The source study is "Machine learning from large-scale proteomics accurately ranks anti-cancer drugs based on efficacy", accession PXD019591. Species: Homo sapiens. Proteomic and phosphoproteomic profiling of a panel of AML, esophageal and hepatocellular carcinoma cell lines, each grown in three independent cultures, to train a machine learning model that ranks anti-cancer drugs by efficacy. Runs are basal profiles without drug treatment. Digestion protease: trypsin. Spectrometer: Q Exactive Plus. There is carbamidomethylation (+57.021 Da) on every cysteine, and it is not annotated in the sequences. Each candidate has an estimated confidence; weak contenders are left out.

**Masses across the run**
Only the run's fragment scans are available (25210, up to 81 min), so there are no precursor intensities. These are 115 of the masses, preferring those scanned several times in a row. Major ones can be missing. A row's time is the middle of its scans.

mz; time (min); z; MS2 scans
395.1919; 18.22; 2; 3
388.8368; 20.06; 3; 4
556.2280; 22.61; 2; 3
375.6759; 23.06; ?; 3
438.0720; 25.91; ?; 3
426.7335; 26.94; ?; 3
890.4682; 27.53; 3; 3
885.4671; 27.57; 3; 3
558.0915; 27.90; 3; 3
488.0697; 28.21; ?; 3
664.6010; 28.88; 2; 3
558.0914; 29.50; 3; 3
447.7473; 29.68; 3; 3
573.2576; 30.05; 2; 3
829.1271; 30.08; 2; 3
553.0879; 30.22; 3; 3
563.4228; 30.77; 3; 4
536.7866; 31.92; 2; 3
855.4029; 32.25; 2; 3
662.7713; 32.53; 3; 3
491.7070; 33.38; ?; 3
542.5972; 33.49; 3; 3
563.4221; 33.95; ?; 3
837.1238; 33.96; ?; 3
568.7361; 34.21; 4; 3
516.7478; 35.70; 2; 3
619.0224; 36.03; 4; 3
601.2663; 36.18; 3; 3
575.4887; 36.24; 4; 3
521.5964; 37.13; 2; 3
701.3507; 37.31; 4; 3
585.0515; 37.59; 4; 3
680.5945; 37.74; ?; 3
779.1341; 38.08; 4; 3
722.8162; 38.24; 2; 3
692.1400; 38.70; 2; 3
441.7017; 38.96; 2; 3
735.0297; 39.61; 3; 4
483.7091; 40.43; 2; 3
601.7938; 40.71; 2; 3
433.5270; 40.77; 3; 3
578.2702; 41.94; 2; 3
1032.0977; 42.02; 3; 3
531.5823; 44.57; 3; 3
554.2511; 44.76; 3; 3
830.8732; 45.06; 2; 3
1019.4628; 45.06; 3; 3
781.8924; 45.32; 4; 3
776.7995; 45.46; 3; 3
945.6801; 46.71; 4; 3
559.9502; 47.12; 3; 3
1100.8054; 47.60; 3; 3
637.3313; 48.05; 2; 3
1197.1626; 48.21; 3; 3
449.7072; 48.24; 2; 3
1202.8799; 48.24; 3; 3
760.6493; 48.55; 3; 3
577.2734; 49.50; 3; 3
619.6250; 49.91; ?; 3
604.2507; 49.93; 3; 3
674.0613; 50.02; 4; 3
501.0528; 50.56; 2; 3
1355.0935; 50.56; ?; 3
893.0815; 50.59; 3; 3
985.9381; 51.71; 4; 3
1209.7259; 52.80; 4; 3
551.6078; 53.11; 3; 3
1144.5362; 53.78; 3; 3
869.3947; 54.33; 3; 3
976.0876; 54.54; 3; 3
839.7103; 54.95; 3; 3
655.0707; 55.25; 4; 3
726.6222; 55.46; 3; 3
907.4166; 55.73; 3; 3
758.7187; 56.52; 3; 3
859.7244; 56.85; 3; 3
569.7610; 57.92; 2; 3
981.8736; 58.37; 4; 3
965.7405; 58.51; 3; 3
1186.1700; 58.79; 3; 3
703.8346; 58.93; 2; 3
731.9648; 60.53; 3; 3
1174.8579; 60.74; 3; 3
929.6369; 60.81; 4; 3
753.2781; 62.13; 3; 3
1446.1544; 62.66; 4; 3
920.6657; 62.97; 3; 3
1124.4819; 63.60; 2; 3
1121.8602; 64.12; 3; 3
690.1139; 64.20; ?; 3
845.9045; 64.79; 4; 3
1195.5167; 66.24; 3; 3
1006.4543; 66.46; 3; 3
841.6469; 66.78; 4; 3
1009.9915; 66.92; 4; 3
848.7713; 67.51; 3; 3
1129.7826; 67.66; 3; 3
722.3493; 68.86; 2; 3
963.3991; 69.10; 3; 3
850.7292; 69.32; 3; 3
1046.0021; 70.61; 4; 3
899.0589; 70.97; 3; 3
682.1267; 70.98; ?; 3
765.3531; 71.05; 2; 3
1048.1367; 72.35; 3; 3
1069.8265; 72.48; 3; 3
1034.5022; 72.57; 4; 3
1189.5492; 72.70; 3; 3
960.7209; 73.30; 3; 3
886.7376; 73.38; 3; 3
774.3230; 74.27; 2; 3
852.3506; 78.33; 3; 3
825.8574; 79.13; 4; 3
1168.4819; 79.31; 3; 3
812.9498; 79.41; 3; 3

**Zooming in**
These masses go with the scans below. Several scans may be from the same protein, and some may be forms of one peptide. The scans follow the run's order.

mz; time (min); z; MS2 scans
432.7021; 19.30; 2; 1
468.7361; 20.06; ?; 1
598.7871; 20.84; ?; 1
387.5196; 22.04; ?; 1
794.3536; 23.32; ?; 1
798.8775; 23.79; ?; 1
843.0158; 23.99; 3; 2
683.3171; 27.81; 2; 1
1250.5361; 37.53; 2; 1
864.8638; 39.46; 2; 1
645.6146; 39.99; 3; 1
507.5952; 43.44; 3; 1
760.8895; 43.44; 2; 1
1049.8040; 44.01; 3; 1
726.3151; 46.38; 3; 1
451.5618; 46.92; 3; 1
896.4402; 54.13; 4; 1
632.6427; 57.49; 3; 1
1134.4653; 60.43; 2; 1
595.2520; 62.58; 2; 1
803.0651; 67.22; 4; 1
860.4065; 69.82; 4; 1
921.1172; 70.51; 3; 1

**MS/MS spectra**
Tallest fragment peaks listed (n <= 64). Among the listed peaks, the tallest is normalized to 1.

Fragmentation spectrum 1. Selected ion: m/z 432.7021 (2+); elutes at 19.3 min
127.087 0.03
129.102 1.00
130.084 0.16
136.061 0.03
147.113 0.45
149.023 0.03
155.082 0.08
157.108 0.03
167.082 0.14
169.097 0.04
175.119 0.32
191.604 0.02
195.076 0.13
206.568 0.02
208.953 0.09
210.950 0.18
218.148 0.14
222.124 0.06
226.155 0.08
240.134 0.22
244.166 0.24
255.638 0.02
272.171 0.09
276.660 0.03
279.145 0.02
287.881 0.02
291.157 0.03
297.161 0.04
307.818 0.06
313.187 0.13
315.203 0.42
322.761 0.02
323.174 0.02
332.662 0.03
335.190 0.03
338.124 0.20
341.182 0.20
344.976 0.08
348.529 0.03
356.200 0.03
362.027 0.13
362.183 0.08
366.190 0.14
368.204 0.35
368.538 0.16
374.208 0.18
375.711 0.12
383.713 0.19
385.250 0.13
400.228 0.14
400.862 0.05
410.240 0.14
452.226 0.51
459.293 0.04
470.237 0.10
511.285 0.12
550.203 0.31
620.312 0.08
Proposed peptides:
1) RT(ph)PDPAK - 0.95
Annotation: y1 (147.113), y2 (218.148), y3 (315.203), b2 (338.124), b4 (550.203), y1-H2O (129.102), y1-NH3 (130.084), b4-H3PO4 (452.226), b6-H3PO4 (620.312), p-H3PO4(2+) (383.713)

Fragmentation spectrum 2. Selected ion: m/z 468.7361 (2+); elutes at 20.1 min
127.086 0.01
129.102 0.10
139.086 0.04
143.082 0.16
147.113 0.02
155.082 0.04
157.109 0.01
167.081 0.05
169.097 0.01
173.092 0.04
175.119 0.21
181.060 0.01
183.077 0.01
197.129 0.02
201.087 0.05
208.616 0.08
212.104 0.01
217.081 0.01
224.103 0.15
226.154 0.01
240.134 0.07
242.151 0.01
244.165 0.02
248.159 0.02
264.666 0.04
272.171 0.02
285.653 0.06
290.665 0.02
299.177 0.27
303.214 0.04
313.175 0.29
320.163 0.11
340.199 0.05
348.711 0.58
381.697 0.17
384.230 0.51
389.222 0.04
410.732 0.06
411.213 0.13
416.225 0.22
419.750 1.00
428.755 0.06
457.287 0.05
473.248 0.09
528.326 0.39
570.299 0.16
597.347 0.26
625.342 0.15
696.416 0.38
Proposed peptides:
1) AAVS(ph)PQKR - 0.99
Annotation: y1 (175.119), y2 (303.214), y4 (528.326), y4(2+) (264.666), b2 (143.082), b3 (242.151), y1-H2O (157.109), y5-H3PO4 (597.347), y5-H3PO4(2+) (299.177), y6-H3PO4 (696.416), y6-H3PO4(2+) (348.711), y7-H3PO4(2+) (384.230), p-H3PO4(2+) (419.750)

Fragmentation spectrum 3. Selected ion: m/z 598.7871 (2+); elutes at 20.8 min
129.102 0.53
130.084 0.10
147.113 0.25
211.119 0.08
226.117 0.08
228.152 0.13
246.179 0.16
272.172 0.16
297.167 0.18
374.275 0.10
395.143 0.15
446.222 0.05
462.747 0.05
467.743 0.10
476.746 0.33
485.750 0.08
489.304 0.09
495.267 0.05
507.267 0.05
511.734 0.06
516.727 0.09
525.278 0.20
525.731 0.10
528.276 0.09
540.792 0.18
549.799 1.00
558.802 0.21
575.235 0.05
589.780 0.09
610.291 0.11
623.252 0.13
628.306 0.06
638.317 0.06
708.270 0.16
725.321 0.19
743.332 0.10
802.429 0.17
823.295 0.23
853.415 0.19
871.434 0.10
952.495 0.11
Proposed peptides:
1) ARS(ph)PTDDKVK - 0.99
Annotation: y1 (147.113), y2 (246.179), y3 (374.275), y4 (489.304), y7 (802.429), b3 (395.143), b6 (708.270), b7 (823.295), b9(2+) (525.731), y1-H2O (129.102), y1-NH3 (130.084), b2-NH3 (211.119), b3-H3PO4 (297.167), b5-H3PO4 (495.267), b5-H2O (575.235), b6-H3PO4 (610.291), b7-H3PO4 (725.321), b8-H3PO4 (853.415), b9-H3PO4(2+) (476.746), b9-H2O(2+) (516.727), p-H3PO4(2+) (549.799), p-H2O(2+) (589.780)

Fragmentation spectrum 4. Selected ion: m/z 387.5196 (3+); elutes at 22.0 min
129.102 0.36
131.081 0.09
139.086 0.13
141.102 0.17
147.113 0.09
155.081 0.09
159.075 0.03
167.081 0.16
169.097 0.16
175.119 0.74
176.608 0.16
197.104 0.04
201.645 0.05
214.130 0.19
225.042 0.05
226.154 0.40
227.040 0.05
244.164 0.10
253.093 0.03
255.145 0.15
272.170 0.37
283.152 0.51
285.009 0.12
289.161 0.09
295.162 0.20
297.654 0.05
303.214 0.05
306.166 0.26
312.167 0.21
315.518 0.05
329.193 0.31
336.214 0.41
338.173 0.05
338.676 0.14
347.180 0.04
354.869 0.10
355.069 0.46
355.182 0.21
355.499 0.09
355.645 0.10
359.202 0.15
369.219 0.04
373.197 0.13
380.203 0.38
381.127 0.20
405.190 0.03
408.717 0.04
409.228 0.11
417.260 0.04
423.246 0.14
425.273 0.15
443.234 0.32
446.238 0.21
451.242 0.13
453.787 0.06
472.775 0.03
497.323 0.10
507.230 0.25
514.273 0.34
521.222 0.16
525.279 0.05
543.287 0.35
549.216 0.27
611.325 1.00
Proposed peptides:
1) KPS(ph)PQPSSPR - 0.90
Annotation: y1 (175.119), y2 (272.170), y3 (359.202), y4 (446.238), y5 (543.287), b2 (226.154), y2-NH3 (255.145), y5-H2O (525.279)
Probable co-eluting peptide: RGS(ph)PAPANPGR, 3+, precursor 387.18. Ions: b2 (214.130), y3 (329.193), b3 (381.127), y4 (443.234), y5 (514.273), b5 (549.216), y6 (611.325)

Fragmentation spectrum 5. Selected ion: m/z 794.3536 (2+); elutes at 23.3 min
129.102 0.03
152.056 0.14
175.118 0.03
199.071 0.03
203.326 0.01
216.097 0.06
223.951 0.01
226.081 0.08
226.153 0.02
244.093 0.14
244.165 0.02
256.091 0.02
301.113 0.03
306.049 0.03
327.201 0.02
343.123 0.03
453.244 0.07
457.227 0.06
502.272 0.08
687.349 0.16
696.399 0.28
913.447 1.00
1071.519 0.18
Proposed peptides:
1) NEGSESAPEGQAQQR - 0.99
Annotation: y1 (175.118), y4 (502.272), y6 (687.349), y8 (913.447), y8(2+) (457.227), y10 (1071.519), b2 (244.093), b3 (301.113), b2-H2O (226.081), a2 (216.097)

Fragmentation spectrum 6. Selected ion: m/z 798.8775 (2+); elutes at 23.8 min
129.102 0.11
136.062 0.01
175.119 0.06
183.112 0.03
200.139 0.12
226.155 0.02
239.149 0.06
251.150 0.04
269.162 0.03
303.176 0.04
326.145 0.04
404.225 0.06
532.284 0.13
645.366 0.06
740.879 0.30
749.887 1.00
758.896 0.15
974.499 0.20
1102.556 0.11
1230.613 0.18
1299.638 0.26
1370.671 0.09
Proposed peptides:
1) KAS(ph)QQSNQIQTQR - 0.99
Annotation: y1 (175.119), y2 (303.176), y3 (404.225), y4 (532.284), y5 (645.366), y8 (974.499), y9 (1102.556), y10 (1230.613), b2 (200.139), y11-H3PO4 (1299.638), y12-H3PO4 (1370.671), b2-NH3 (183.112), b3-H3PO4 (269.162), p-H3PO4(2+) (749.887)

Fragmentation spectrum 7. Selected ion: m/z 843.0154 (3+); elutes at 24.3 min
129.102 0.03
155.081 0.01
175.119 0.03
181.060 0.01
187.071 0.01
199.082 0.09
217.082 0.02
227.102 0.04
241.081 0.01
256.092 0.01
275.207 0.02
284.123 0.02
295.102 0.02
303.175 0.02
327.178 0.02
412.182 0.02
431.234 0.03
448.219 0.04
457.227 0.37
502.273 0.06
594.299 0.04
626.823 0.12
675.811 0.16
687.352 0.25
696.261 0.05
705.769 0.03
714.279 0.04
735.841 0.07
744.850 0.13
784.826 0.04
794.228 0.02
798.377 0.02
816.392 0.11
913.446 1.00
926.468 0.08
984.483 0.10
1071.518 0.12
Proposed peptides:
1) QNSES(ph)GEKNEGSESAPEGQAQQR - 0.40
2) QNS(ph)ESGEKNEGSESAPEGQAQQR - 0.40
3) QNSESGEKNEGS(ph)ESAPEGQAQQR - 0.10
Positional isomers that this scan does not fully resolve.
Annotation for the first candidate: y1 (175.119), y2 (303.175), y3 (431.234), y4 (502.273), y6 (687.352), y7 (816.392), y8 (913.446), y8(2+) (457.227), y9 (984.483), y10 (1071.518), y7-H2O (798.377), y8-H2O(2+) (448.219), b7-H2O (794.228), internal GE (187.071), internal SE (217.082), internal PE (227.102), internal PEG (284.123), internal PEGQ (412.182)

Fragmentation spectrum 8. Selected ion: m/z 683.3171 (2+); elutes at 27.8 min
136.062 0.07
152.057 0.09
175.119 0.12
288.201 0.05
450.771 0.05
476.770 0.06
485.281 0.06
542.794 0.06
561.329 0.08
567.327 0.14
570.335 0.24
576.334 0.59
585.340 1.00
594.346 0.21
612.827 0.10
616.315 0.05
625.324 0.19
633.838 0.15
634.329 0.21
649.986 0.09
Proposed peptides: unidentified

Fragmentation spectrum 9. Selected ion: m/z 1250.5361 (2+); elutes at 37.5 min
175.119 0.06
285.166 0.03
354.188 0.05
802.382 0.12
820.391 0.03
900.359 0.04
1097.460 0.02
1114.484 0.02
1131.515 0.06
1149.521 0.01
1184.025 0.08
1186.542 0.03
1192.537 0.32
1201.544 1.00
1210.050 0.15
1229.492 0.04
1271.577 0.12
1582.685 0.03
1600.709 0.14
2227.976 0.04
Proposed peptides:
1) RQS(ph)GLYDSQNPPTVNNCAQDR - 0.90
Annotation: y1 (175.119), y11 (1271.577), y14 (1600.709), b2 (285.166), b7 (900.359), b10 (1229.492), y14-H2O (1582.685), b3-H3PO4 (354.188), b7-H3PO4 (802.382), b10-H3PO4 (1131.515), b15-H3PO4(2+) (820.391), b20-H3PO4 (2227.976), b20-H3PO4(2+) (1114.484), p-H3PO4(2+) (1201.544)

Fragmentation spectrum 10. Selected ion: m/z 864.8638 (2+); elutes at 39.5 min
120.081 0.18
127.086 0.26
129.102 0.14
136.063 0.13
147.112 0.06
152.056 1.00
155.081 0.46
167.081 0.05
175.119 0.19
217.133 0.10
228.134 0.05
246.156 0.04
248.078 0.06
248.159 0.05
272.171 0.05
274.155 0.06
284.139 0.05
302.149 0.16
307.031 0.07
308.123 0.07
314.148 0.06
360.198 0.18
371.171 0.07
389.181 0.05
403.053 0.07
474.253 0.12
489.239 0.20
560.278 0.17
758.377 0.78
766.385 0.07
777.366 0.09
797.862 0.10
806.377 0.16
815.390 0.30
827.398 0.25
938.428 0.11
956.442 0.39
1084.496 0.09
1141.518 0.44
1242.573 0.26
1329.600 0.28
Proposed peptides:
1) GPFSTGQES(ph)PTAENAR - 0.99
Annotation: y1 (175.119), y2 (246.156), y3 (360.198), y4 (489.239), y5 (560.278), y7 (758.377), b2 (155.081), b3 (302.149), b4 (389.181), y8-H3PO4 (827.398), y9-H3PO4 (956.442), y10-H3PO4 (1084.496), y11-H3PO4 (1141.518), y12-H3PO4 (1242.573), y13-H3PO4 (1329.600), b3-H2O (284.139), b4-H2O (371.171), a2 (127.086), a3 (274.155), immonium F (120.081)

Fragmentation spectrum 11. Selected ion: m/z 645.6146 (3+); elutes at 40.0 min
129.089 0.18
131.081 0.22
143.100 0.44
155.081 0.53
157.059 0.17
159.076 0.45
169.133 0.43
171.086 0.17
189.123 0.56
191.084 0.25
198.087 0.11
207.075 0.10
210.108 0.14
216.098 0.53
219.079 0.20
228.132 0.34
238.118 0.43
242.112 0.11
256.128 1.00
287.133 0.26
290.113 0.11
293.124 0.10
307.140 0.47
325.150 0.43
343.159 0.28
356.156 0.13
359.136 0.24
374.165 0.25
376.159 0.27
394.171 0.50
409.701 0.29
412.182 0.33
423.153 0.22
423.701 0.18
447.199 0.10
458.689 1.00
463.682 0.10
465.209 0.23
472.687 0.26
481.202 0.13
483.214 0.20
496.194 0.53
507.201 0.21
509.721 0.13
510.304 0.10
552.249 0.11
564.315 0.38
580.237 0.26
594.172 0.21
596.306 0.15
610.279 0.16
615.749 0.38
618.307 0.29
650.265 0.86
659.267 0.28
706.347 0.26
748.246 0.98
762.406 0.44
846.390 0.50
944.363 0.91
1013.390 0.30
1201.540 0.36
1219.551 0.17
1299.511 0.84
Proposed peptides:
1) SMAHS(ph)PGPVSQASPGTSSAV - 0.95
Annotation: y2 (189.123), y7 (618.307), b2 (219.079), b3 (290.113), b5 (594.172), b7 (748.246), b8(2+) (423.153), b9 (944.363), b9(2+) (472.687), b11(2+) (580.237), b12(2+) (615.749), b13(2+) (659.267), b5-H3PO4 (496.194), b7-H3PO4 (650.265), b8-H3PO4(2+) (374.165), b9-H3PO4 (846.390), b9-H3PO4(2+) (423.701), b9-H2O(2+) (463.682), b10-H2O (1013.390), b10-H2O(2+) (507.201), b13-H3PO4 (1219.551), b13-H2O (1299.511), b13-H3PO4(2+) (610.279), a2 (191.084), internal AS-CO (131.081), internal PG (155.081), internal AS (159.076), internal SQ-H2O (198.087), internal SQ (216.098), internal ASP-H2O (238.118), internal SPG (242.112), internal ASP (256.128), internal SQA (287.133), internal SPGT (343.159)

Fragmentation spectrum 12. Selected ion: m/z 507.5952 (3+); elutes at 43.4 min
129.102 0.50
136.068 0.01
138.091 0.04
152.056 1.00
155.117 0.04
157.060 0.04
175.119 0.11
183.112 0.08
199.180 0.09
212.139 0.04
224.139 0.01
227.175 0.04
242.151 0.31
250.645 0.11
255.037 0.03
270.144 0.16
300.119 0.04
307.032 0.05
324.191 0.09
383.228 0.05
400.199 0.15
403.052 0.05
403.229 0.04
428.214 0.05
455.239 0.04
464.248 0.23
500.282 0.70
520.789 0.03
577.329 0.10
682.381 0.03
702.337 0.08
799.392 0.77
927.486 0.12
Proposed peptides:
1) SS(ph)IIIKPSDPVER - 0.70
2) S(ph)SIIIKPSDPVER - 0.30
Positional isomers that this scan does not fully resolve.
Annotation for the first candidate: y1 (175.119), y3 (403.229), y4 (500.282), y4(2+) (250.645), y6 (702.337), y7 (799.392), y7(2+) (400.199), y8 (927.486), y8(2+) (464.248), y9(2+) (520.789), y10(2+) (577.329), b2 (255.037), y8-H2O(2+) (455.239), b2-H3PO4 (157.060), b3-H3PO4 (270.144), b4-H3PO4 (383.228), internal II-CO (199.180), internal II (227.175), internal PSD (300.119), internal KPSD (428.214)

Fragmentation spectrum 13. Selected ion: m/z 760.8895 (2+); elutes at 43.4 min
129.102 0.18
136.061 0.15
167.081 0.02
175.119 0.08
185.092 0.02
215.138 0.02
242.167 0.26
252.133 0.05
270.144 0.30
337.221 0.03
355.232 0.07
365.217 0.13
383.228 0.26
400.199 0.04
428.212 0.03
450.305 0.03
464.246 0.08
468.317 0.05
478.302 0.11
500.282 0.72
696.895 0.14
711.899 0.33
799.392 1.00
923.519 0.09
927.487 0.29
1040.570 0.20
Proposed peptides:
1) S(ph)SIIIKPSDPVER - 0.50
2) SS(ph)IIIKPSDPVER - 0.45
Positional isomers that this scan does not fully resolve.
Annotation for the first candidate: y1 (175.119), y4 (500.282), y7 (799.392), y7(2+) (400.199), y8 (927.487), y8(2+) (464.246), y9 (1040.570), b3-H3PO4 (270.144), b4-H3PO4 (383.228), b9-H3PO4 (923.519), p-H3PO4(2+) (711.899), internal PS-H2O (167.081), internal PS (185.092), internal KPSD (428.212)

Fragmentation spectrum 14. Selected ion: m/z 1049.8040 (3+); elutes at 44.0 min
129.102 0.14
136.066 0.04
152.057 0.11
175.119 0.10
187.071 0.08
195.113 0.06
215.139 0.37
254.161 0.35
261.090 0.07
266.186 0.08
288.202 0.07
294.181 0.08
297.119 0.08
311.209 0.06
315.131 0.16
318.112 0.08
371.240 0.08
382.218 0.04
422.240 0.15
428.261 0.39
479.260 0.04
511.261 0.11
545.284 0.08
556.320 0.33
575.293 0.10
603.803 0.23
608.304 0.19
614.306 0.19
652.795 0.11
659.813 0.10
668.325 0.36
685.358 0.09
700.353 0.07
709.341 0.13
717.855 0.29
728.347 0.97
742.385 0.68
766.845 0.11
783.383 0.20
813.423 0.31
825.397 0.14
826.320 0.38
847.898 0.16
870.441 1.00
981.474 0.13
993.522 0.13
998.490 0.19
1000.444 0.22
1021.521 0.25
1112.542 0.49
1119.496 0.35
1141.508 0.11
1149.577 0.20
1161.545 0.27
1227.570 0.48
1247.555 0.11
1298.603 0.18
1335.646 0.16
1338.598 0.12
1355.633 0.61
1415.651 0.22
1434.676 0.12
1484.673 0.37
Proposed peptides:
1) RPQYS(ph)NPPVQGEVMEGADNQGAGEQGRPV - 0.99
Annotation: y2 (215.139), y3 (371.240), y4 (428.261), y5 (556.320), y6 (685.358), y7 (742.385), y8 (813.423), y9 (870.441), y10 (998.490), y11 (1112.542), y12 (1227.570), y13 (1298.603), y14 (1355.633), y15 (1484.673), y23(2+) (1161.545), b2 (254.161), b3 (382.218), b4 (545.284), b6 (826.320), b9 (1119.496), b10 (1247.555), b11(2+) (652.795), b13(2+) (766.845), y10-NH3 (981.474), y14-NH3 (1338.598), b5-H3PO4 (614.306), b6-H3PO4 (728.347), b7-H3PO4 (825.397), b9-H3PO4 (1021.521), b9-H3PO4(2+) (511.261), b10-H3PO4 (1149.577), b10-H3PO4(2+) (575.293), b11-H3PO4(2+) (603.803), b12-H3PO4 (1335.646), b13-H3PO4(2+) (717.855), b14-H3PO4(2+) (783.383), b15-H3PO4(2+) (847.898), internal GE (187.071), internal PP (195.113), internal ME (261.090), internal PPV (294.181), internal QGE-H2O (297.119), internal QGE (315.131), internal MEG (318.112), internal PPVQ (422.240), internal PPVQG (479.260), internal PPVQGE (608.304)

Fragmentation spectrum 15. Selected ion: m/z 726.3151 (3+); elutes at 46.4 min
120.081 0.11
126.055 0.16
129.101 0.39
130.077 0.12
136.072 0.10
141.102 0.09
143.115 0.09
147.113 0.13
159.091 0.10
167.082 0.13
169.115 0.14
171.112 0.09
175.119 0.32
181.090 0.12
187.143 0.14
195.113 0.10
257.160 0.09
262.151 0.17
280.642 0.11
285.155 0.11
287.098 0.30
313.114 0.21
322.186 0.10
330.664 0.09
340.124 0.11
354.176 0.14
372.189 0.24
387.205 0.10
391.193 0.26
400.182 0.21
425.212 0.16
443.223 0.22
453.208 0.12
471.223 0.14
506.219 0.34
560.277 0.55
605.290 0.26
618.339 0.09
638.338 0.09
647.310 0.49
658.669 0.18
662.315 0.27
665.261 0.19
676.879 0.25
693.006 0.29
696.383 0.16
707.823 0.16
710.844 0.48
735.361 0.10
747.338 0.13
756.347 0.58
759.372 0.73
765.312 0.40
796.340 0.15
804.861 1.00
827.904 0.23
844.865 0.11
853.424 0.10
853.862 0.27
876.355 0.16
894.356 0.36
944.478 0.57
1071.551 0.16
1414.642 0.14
Proposed peptides:
1) DGGGLAPPPGSCS(ph)PSLSPSSNR - 0.75
2) DGGGLAPPPGS(ph)CSPSLSPSSNR - 0.10
Positional isomers that this scan does not fully resolve.
Annotation for the first candidate: y1 (175.119), y5 (560.277), y5(2+) (280.642), y6 (647.310), y9 (944.478), y16(2+) (853.862), b4 (287.098), b5 (400.182), b6 (471.223), y7-NH3(2+) (372.189), y14-H3PO4 (1414.642), y14-H3PO4(2+) (707.823), y15-H3PO4(2+) (756.347), b6-H2O (453.208), a6 (443.223), internal GGGL (285.155)

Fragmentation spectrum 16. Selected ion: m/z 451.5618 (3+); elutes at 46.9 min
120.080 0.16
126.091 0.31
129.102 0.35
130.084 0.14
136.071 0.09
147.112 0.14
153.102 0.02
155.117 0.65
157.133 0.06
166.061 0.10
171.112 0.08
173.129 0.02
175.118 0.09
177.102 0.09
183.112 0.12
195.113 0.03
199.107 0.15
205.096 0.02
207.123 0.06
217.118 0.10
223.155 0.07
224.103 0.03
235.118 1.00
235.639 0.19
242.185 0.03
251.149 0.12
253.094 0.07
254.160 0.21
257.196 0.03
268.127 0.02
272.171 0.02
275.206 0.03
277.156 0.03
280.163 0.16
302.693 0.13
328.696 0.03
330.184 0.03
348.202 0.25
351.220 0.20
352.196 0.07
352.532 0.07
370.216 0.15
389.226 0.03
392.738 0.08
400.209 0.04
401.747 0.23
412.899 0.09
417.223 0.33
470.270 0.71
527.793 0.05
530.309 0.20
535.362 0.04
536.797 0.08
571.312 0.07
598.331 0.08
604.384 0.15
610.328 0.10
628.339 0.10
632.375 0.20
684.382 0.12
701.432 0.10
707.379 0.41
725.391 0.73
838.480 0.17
Proposed peptides:
1) S(ph)LPHLPGTPRPT - 0.99
Annotation: y2 (217.118), y4 (470.270), y4(2+) (235.639), y5 (571.312), y6 (628.339), y7 (725.391), y8 (838.480), y10(2+) (536.797), y2-H2O (199.107), y5-H2O(2+) (277.156), y6-H2O (610.328), y7-H2O (707.379), y10-H2O(2+) (527.793), b2-H3PO4 (183.112), b3-H3PO4 (280.163), b4-H3PO4 (417.223), b5-H3PO4 (530.309), b7-H3PO4 (684.382), a2 (253.094), internal LPH (348.202)

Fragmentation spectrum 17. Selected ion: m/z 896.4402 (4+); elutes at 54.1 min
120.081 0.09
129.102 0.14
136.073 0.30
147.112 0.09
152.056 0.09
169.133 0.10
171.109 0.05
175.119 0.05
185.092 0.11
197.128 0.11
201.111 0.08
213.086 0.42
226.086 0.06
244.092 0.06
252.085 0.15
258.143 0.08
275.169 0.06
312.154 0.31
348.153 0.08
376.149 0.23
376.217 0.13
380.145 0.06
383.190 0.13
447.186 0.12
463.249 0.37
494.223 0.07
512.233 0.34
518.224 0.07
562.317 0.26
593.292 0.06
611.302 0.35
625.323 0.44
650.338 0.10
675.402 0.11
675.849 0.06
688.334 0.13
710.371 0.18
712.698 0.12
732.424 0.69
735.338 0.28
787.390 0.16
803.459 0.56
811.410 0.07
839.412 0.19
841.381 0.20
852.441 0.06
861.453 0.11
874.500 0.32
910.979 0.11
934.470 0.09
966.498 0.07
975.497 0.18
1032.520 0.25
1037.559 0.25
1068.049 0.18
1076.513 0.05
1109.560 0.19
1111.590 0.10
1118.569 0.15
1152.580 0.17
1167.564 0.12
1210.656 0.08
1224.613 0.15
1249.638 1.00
Proposed peptides:
1) T(ph)LDAEVVEKPAKEETVVENATPDYAAGLVSTQK - 0.99
Annotation: y1 (147.112), y2 (275.169), y3 (376.217), y4 (463.249), y5 (562.317), y6 (675.402), y7 (732.424), y8 (803.459), y9 (874.500), y10 (1037.559), y11 (1152.580), y12 (1249.638), y12(2+) (625.323), y13(2+) (675.849), b21(2+) (1167.564), y1-H2O (129.102), y2-NH3 (258.143), b2-H3PO4 (197.128), b3-H3PO4 (312.154), b4-H3PO4 (383.190), b5-H3PO4 (512.233), b6-H3PO4 (611.302), b7-H3PO4 (710.371), b8-H3PO4 (839.412), b16-H3PO4(2+) (861.453), b17-H3PO4(2+) (910.979), b18-H3PO4(2+) (975.497), b19-H3PO4(2+) (1032.520), b20-H3PO4(2+) (1068.049), b21-H3PO4(2+) (1118.569), b23-H3PO4(2+) (1224.613), internal PD-CO (185.092), internal PD (213.086), internal EN (244.092), internal PDY (376.149), internal PDYA (447.186), internal PDYAA (518.224), immonium Y (136.073)

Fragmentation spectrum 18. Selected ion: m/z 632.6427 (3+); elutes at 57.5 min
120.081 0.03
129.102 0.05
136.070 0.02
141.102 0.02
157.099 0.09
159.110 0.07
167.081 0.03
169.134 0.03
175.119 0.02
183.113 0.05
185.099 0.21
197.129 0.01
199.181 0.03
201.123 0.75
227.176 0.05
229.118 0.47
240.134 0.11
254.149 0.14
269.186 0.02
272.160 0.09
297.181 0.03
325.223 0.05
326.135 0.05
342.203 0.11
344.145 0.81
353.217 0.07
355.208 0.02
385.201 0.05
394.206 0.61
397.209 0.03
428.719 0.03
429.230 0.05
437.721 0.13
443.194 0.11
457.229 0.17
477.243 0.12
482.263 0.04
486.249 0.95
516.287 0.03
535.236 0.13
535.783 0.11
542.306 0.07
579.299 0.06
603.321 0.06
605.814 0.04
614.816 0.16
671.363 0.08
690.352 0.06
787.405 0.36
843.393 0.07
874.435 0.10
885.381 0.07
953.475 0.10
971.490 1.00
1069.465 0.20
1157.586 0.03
Proposed peptides:
1) DLDLLASVPSPSSSGS(ph)RK - 0.40
2) DLDLLASVPSPSSS(ph)GSRK - 0.35
3) DLDLLASVPSPSS(ph)SGSRK - 0.15
4) DLDLLASVPSPS(ph)SSGSRK - 0.05
Positional isomers that this scan does not fully resolve.
Annotation for the first candidate: y8 (885.381), y8(2+) (443.194), y10 (1069.465), y10(2+) (535.236), b2 (229.118), b3 (344.145), b4 (457.229), y1-H2O (129.102), y5-H3PO4 (516.287), y6-H3PO4 (603.321), y7-H3PO4 (690.352), y8-H3PO4 (787.405), y8-H3PO4(2+) (394.206), y9-H3PO4 (874.435), y9-H3PO4(2+) (437.721), y10-H3PO4 (971.490), y10-H3PO4(2+) (486.249), y11-H3PO4(2+) (535.783), y12-H3PO4 (1157.586), y12-H3PO4(2+) (579.299), y13-H3PO4(2+) (614.816), y14-H3PO4(2+) (671.363), b3-H2O (326.135), a2 (201.123), internal VP-CO (169.134), internal VP (197.129), internal LL-CO (199.181), internal LL (227.176), internal LAS-H2O (254.149), internal LAS (272.160), internal LDL (342.203)

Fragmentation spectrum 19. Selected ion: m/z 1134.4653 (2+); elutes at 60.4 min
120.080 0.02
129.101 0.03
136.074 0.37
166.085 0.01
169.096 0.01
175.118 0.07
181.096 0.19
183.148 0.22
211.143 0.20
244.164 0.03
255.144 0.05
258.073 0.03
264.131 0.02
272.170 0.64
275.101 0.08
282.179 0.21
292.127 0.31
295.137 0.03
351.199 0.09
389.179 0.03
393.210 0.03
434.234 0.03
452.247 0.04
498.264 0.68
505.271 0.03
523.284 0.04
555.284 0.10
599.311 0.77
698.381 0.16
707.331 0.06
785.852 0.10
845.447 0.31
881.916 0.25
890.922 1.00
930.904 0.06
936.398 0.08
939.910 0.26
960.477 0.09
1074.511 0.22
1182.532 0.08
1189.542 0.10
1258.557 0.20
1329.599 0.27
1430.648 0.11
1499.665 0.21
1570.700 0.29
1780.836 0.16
Proposed peptides:
1) YQPLAS(ph)TAS(ph)DNDFVTPEPR - 0.98
Annotation: y1 (175.118), y2 (272.170), y4 (498.264), y5 (599.311), y6 (698.381), y7 (845.447), y8 (960.477), y9 (1074.511), y10 (1189.542), b2 (292.127), b3 (389.179), y2-NH3 (255.144), y11-H3PO4 (1258.557), y12-H3PO4 (1329.599), y13-H3PO4 (1430.648), y17-H3PO4(2+) (939.910), b2-NH3 (275.101), b5-H2O (555.284), a2 (264.131), internal PL-CO (183.148), internal PL (211.143), internal PLA (282.179), immonium F (120.080), immonium Y (136.074)

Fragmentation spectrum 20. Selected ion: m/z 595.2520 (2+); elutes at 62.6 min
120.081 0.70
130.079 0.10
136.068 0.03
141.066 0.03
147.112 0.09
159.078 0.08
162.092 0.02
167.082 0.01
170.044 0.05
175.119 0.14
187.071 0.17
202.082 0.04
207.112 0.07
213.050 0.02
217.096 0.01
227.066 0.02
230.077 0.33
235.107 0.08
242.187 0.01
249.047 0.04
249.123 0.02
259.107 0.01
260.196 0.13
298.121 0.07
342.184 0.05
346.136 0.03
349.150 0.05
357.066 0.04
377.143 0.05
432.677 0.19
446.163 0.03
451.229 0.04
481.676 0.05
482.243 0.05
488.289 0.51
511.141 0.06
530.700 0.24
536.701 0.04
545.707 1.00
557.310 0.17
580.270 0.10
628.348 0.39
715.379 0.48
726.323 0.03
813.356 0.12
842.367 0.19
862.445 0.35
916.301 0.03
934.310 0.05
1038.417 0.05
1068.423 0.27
Proposed peptides: no confident match

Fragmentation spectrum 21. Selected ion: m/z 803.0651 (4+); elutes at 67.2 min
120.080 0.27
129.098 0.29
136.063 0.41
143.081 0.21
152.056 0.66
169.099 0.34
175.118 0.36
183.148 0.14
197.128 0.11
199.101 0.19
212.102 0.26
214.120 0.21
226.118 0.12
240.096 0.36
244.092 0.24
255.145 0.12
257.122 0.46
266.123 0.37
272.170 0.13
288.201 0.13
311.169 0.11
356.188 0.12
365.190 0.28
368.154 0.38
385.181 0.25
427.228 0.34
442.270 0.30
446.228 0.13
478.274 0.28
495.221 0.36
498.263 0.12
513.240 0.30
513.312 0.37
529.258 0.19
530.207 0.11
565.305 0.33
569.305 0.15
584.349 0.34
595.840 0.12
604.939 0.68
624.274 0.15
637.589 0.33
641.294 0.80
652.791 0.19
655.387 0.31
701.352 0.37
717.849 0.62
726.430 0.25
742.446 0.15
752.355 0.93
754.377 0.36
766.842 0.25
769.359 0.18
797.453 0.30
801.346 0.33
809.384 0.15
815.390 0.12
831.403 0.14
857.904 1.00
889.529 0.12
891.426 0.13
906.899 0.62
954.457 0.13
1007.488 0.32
Proposed peptides:
1) AGHVLSSS(ph)AGNS(ph)APNS(ph)PMAMLHIGS(ph)NPER - 0.30
2) AGHVLSS(ph)SAGNS(ph)APNS(ph)PMAMLHIGS(ph)NPER - 0.25
3) AGHVLSS(ph)S(ph)AGNSAPNS(ph)PMAMLHIGS(ph)NPER - 0.20
Positional isomers that this scan does not fully resolve.
Annotation for the first candidate: y1 (175.118), y11(2+) (652.791), y13(2+) (766.842), y16(3+) (637.589), b3 (266.123), b4 (365.190), b5 (478.274), b6 (565.305), y6-H3PO4 (641.294), y7-H3PO4 (754.377), y8-H3PO4 (891.426), y8-H3PO4(2+) (446.228), y13-H3PO4(2+) (717.849), y14-H3PO4(2+) (801.346), y16-H3PO4(2+) (906.899)

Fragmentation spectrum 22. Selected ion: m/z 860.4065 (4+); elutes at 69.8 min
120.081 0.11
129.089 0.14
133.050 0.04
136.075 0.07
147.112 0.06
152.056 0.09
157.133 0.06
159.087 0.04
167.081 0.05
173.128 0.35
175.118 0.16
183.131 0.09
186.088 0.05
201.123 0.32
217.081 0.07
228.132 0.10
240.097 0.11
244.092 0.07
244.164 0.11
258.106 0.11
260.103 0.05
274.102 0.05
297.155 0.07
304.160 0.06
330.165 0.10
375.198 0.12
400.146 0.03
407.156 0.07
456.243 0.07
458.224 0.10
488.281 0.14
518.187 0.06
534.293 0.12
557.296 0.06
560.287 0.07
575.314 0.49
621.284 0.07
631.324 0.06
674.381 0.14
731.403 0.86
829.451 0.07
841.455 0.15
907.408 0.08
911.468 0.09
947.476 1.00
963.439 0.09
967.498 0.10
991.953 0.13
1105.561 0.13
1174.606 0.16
Proposed peptides:
1) SLEQYDQVLDGAHGAS(ph)LTDLANLSEGVSLAER - 0.65
2) SLEQYDQVLDGAHGASLT(ph)DLANLSEGVSLAER - 0.20
Positional isomers that this scan does not fully resolve.
Annotation for the first candidate: y1 (175.118), y2 (304.160), y3 (375.198), y4 (488.281), y5 (575.314), y6 (674.381), y7 (731.403), y9 (947.476), y11 (1174.606), b2 (201.123), b3 (330.165), b4 (458.224), b5 (621.284), b8 (963.439), b19-H3PO4(2+) (991.953), a2 (173.128), internal AN (186.088), internal TD (217.081), internal QV (228.132), internal EQ-H2O (240.097), internal DQ (244.092), internal EQ (258.106), internal SEG (274.102), internal QYD (407.156), internal DQVL (456.243), immonium Y (136.075)

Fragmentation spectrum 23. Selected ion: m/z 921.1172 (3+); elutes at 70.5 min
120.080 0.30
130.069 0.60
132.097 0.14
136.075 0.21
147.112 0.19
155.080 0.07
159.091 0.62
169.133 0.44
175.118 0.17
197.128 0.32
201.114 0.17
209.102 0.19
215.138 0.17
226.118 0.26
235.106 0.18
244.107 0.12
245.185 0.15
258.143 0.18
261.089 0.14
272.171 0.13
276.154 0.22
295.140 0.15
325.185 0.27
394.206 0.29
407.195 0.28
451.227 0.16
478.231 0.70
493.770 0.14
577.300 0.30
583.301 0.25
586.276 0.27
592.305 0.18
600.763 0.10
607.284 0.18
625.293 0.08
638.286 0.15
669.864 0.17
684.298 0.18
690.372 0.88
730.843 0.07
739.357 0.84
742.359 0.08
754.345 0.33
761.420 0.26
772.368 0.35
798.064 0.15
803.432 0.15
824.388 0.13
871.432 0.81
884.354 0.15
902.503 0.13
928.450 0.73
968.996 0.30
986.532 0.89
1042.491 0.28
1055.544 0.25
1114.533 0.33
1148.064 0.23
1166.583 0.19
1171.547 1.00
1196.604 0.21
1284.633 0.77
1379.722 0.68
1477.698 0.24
Proposed peptides:
1) HALESSFVGWGLPVQS(ph)PQALVAMEK - 0.99
Annotation: y1 (147.112), y2 (276.154), y3 (407.195), y4 (478.231), y5 (577.300), y7 (761.420), y9 (986.532), y9(2+) (493.770), y13 (1477.698), y13(2+) (739.357), b2 (209.102), b4 (451.227), b4(2+) (226.118), b6 (625.293), b7 (772.368), b8 (871.432), b9 (928.450), b10 (1114.533), b11 (1171.547), b11(2+) (586.276), b12 (1284.633), y2-H2O (258.143), y2-NH3(2+) (130.069), y10-H3PO4 (1055.544), y11-H3PO4(2+) (592.305), y13-H3PO4 (1379.722), y13-NH3(2+) (730.843), b6-H2O (607.284), b7-H2O (754.345), internal PV-CO (169.133), internal PV (197.128), internal SF (235.106), internal GW (244.107), internal ME (261.089), internal PVQ (325.185), immonium F (120.080), immonium W (159.091)

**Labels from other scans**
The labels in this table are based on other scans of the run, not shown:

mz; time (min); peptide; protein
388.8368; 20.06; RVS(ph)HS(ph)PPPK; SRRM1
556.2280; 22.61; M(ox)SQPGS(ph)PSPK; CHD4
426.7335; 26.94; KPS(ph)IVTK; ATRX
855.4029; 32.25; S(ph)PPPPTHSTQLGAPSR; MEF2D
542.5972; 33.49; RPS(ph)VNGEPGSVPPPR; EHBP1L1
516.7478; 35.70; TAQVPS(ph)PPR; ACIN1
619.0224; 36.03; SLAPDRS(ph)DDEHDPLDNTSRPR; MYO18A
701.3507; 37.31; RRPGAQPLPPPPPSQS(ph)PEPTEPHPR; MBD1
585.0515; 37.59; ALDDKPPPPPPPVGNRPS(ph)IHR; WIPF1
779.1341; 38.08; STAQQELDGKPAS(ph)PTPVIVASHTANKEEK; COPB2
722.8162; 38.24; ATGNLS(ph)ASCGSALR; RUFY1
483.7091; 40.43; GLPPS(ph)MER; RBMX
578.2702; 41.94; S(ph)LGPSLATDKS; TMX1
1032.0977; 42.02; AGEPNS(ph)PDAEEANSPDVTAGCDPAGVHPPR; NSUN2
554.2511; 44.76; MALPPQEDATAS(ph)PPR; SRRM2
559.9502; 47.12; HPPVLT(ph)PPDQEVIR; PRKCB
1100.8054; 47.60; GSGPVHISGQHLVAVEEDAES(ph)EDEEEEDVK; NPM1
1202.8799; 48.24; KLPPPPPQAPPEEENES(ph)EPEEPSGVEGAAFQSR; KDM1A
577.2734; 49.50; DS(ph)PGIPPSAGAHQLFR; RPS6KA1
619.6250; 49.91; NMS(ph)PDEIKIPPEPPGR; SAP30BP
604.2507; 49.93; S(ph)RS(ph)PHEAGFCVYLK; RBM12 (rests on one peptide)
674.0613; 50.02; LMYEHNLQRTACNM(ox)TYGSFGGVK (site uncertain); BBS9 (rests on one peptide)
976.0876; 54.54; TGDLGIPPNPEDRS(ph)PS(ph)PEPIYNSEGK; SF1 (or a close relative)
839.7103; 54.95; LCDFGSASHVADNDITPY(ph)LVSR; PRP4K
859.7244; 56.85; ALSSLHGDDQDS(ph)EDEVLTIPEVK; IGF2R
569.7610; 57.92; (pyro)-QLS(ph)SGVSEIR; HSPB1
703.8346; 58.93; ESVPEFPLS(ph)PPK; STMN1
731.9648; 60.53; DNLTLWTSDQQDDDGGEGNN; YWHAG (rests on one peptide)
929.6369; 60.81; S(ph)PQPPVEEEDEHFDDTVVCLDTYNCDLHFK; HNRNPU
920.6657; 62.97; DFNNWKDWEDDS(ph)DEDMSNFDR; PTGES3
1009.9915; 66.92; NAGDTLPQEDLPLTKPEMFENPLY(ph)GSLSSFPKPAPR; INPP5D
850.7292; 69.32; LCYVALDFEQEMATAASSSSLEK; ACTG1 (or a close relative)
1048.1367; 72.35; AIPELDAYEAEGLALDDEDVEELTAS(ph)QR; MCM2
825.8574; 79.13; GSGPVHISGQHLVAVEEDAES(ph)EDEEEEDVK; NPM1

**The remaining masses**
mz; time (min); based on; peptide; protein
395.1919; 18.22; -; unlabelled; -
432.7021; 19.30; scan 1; RT(ph)PDPAK; C1orf52
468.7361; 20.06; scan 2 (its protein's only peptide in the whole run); AAVS(ph)PQKR; BRMS1 (rests on one peptide)
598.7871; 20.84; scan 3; ARS(ph)PTDDKVK; PRP4K
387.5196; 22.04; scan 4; KPS(ph)PQPSSPR; CCNK
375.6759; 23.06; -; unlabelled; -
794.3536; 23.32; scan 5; NEGSESAPEGQAQQR; YBX1
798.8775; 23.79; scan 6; KAS(ph)QQSNQIQTQR; CTDSPL2
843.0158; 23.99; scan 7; QNSES(ph)GEKNEGSESAPEGQAQQR (site uncertain); YBX1
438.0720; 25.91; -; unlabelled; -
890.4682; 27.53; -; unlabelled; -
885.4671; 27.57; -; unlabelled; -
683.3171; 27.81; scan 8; unlabelled; -
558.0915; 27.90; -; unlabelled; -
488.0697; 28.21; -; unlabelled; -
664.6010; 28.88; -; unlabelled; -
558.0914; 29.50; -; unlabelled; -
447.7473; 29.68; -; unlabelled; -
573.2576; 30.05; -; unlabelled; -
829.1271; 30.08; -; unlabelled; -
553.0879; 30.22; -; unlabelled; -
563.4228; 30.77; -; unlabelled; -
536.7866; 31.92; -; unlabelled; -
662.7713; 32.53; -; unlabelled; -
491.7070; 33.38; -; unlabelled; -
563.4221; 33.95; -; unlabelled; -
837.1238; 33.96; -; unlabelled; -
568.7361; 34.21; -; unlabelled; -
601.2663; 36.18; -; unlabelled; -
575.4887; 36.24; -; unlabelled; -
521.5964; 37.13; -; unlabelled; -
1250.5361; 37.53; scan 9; RQS(ph)GLYDSQNPPTVNNCAQDR; FNBP1
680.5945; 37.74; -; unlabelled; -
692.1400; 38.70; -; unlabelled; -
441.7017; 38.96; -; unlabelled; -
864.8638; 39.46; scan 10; GPFSTGQES(ph)PTAENAR; LAS1L
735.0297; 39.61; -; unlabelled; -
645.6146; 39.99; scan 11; SMAHS(ph)PGPVSQASPGTSSAV; MICAL1
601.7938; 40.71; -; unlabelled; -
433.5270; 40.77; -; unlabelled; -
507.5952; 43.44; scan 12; SS(ph)IIIKPSDPVER (site uncertain); LUZP1
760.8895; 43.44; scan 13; S(ph)SIIIKPSDPVER (site uncertain); LUZP1
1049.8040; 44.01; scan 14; RPQYS(ph)NPPVQGEVMEGADNQGAGEQGRPV; YBX1
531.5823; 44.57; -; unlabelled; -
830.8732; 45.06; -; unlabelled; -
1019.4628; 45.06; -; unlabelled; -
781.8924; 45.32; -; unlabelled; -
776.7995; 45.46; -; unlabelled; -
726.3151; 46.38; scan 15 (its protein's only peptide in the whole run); DGGGLAPPPGSCS(ph)PSLSPSSNR (site uncertain); RARA (rests on one peptide)
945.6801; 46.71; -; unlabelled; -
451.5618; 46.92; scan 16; S(ph)LPHLPGTPRPT; MAP7
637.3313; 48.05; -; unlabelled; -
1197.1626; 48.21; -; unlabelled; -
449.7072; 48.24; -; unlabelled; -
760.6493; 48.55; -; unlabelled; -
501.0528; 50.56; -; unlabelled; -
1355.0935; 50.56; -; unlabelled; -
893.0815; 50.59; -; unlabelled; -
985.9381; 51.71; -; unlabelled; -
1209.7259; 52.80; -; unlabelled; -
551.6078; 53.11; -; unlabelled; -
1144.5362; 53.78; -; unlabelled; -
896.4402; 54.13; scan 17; T(ph)LDAEVVEKPAKEETVVENATPDYAAGLVSTQK; NELFA
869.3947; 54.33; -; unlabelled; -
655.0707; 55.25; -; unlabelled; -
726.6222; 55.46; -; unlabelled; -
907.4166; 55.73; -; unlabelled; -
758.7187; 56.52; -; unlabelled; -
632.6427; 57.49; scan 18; DLDLLASVPSPSSSGS(ph)RK (site uncertain); SMAP2
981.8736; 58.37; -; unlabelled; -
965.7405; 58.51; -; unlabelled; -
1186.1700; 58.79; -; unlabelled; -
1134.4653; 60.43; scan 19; YQPLAS(ph)TAS(ph)DNDFVTPEPR; NCAPD2
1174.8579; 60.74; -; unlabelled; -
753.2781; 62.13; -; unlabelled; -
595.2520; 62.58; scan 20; unlabelled; -
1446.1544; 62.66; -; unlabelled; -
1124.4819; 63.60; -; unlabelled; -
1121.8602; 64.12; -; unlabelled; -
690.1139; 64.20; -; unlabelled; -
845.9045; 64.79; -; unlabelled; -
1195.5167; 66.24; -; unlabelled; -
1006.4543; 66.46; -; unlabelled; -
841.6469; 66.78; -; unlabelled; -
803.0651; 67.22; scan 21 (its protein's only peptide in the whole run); AGHVLSSS(ph)AGNS(ph)APNS(ph)PMAMLHIGS(ph)NPER (only a guess); TFEB, if the peptide is right (rests on one peptide)
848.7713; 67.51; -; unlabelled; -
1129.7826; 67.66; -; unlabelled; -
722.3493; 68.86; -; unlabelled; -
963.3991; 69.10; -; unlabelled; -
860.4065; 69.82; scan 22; SLEQYDQVLDGAHGAS(ph)LTDLANLSEGVSLAER (site uncertain); EPS15L1
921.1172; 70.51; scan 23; HALESSFVGWGLPVQS(ph)PQALVAMEK; MICAL1
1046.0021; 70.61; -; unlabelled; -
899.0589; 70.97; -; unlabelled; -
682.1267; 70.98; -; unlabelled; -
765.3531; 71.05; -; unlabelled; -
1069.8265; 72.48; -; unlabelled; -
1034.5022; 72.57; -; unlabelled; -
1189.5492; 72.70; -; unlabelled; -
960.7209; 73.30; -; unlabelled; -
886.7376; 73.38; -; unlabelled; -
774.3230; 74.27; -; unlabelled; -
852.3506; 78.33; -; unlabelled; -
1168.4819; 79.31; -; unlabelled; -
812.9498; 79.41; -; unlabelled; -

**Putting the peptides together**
- Scans 5, 7 and 14: 3 peptides of Y-box-binding protein 1 (YBX1, P67809). These scans cover residues 163-185 and 205-233 of its 324 residues.
- Scans 11 and 23: 2 peptides of [F-actin]-monooxygenase MICAL1 (MICAL1, Q8TDZ2). These scans cover residues 613-632 and 843-867 of its 1067 residues.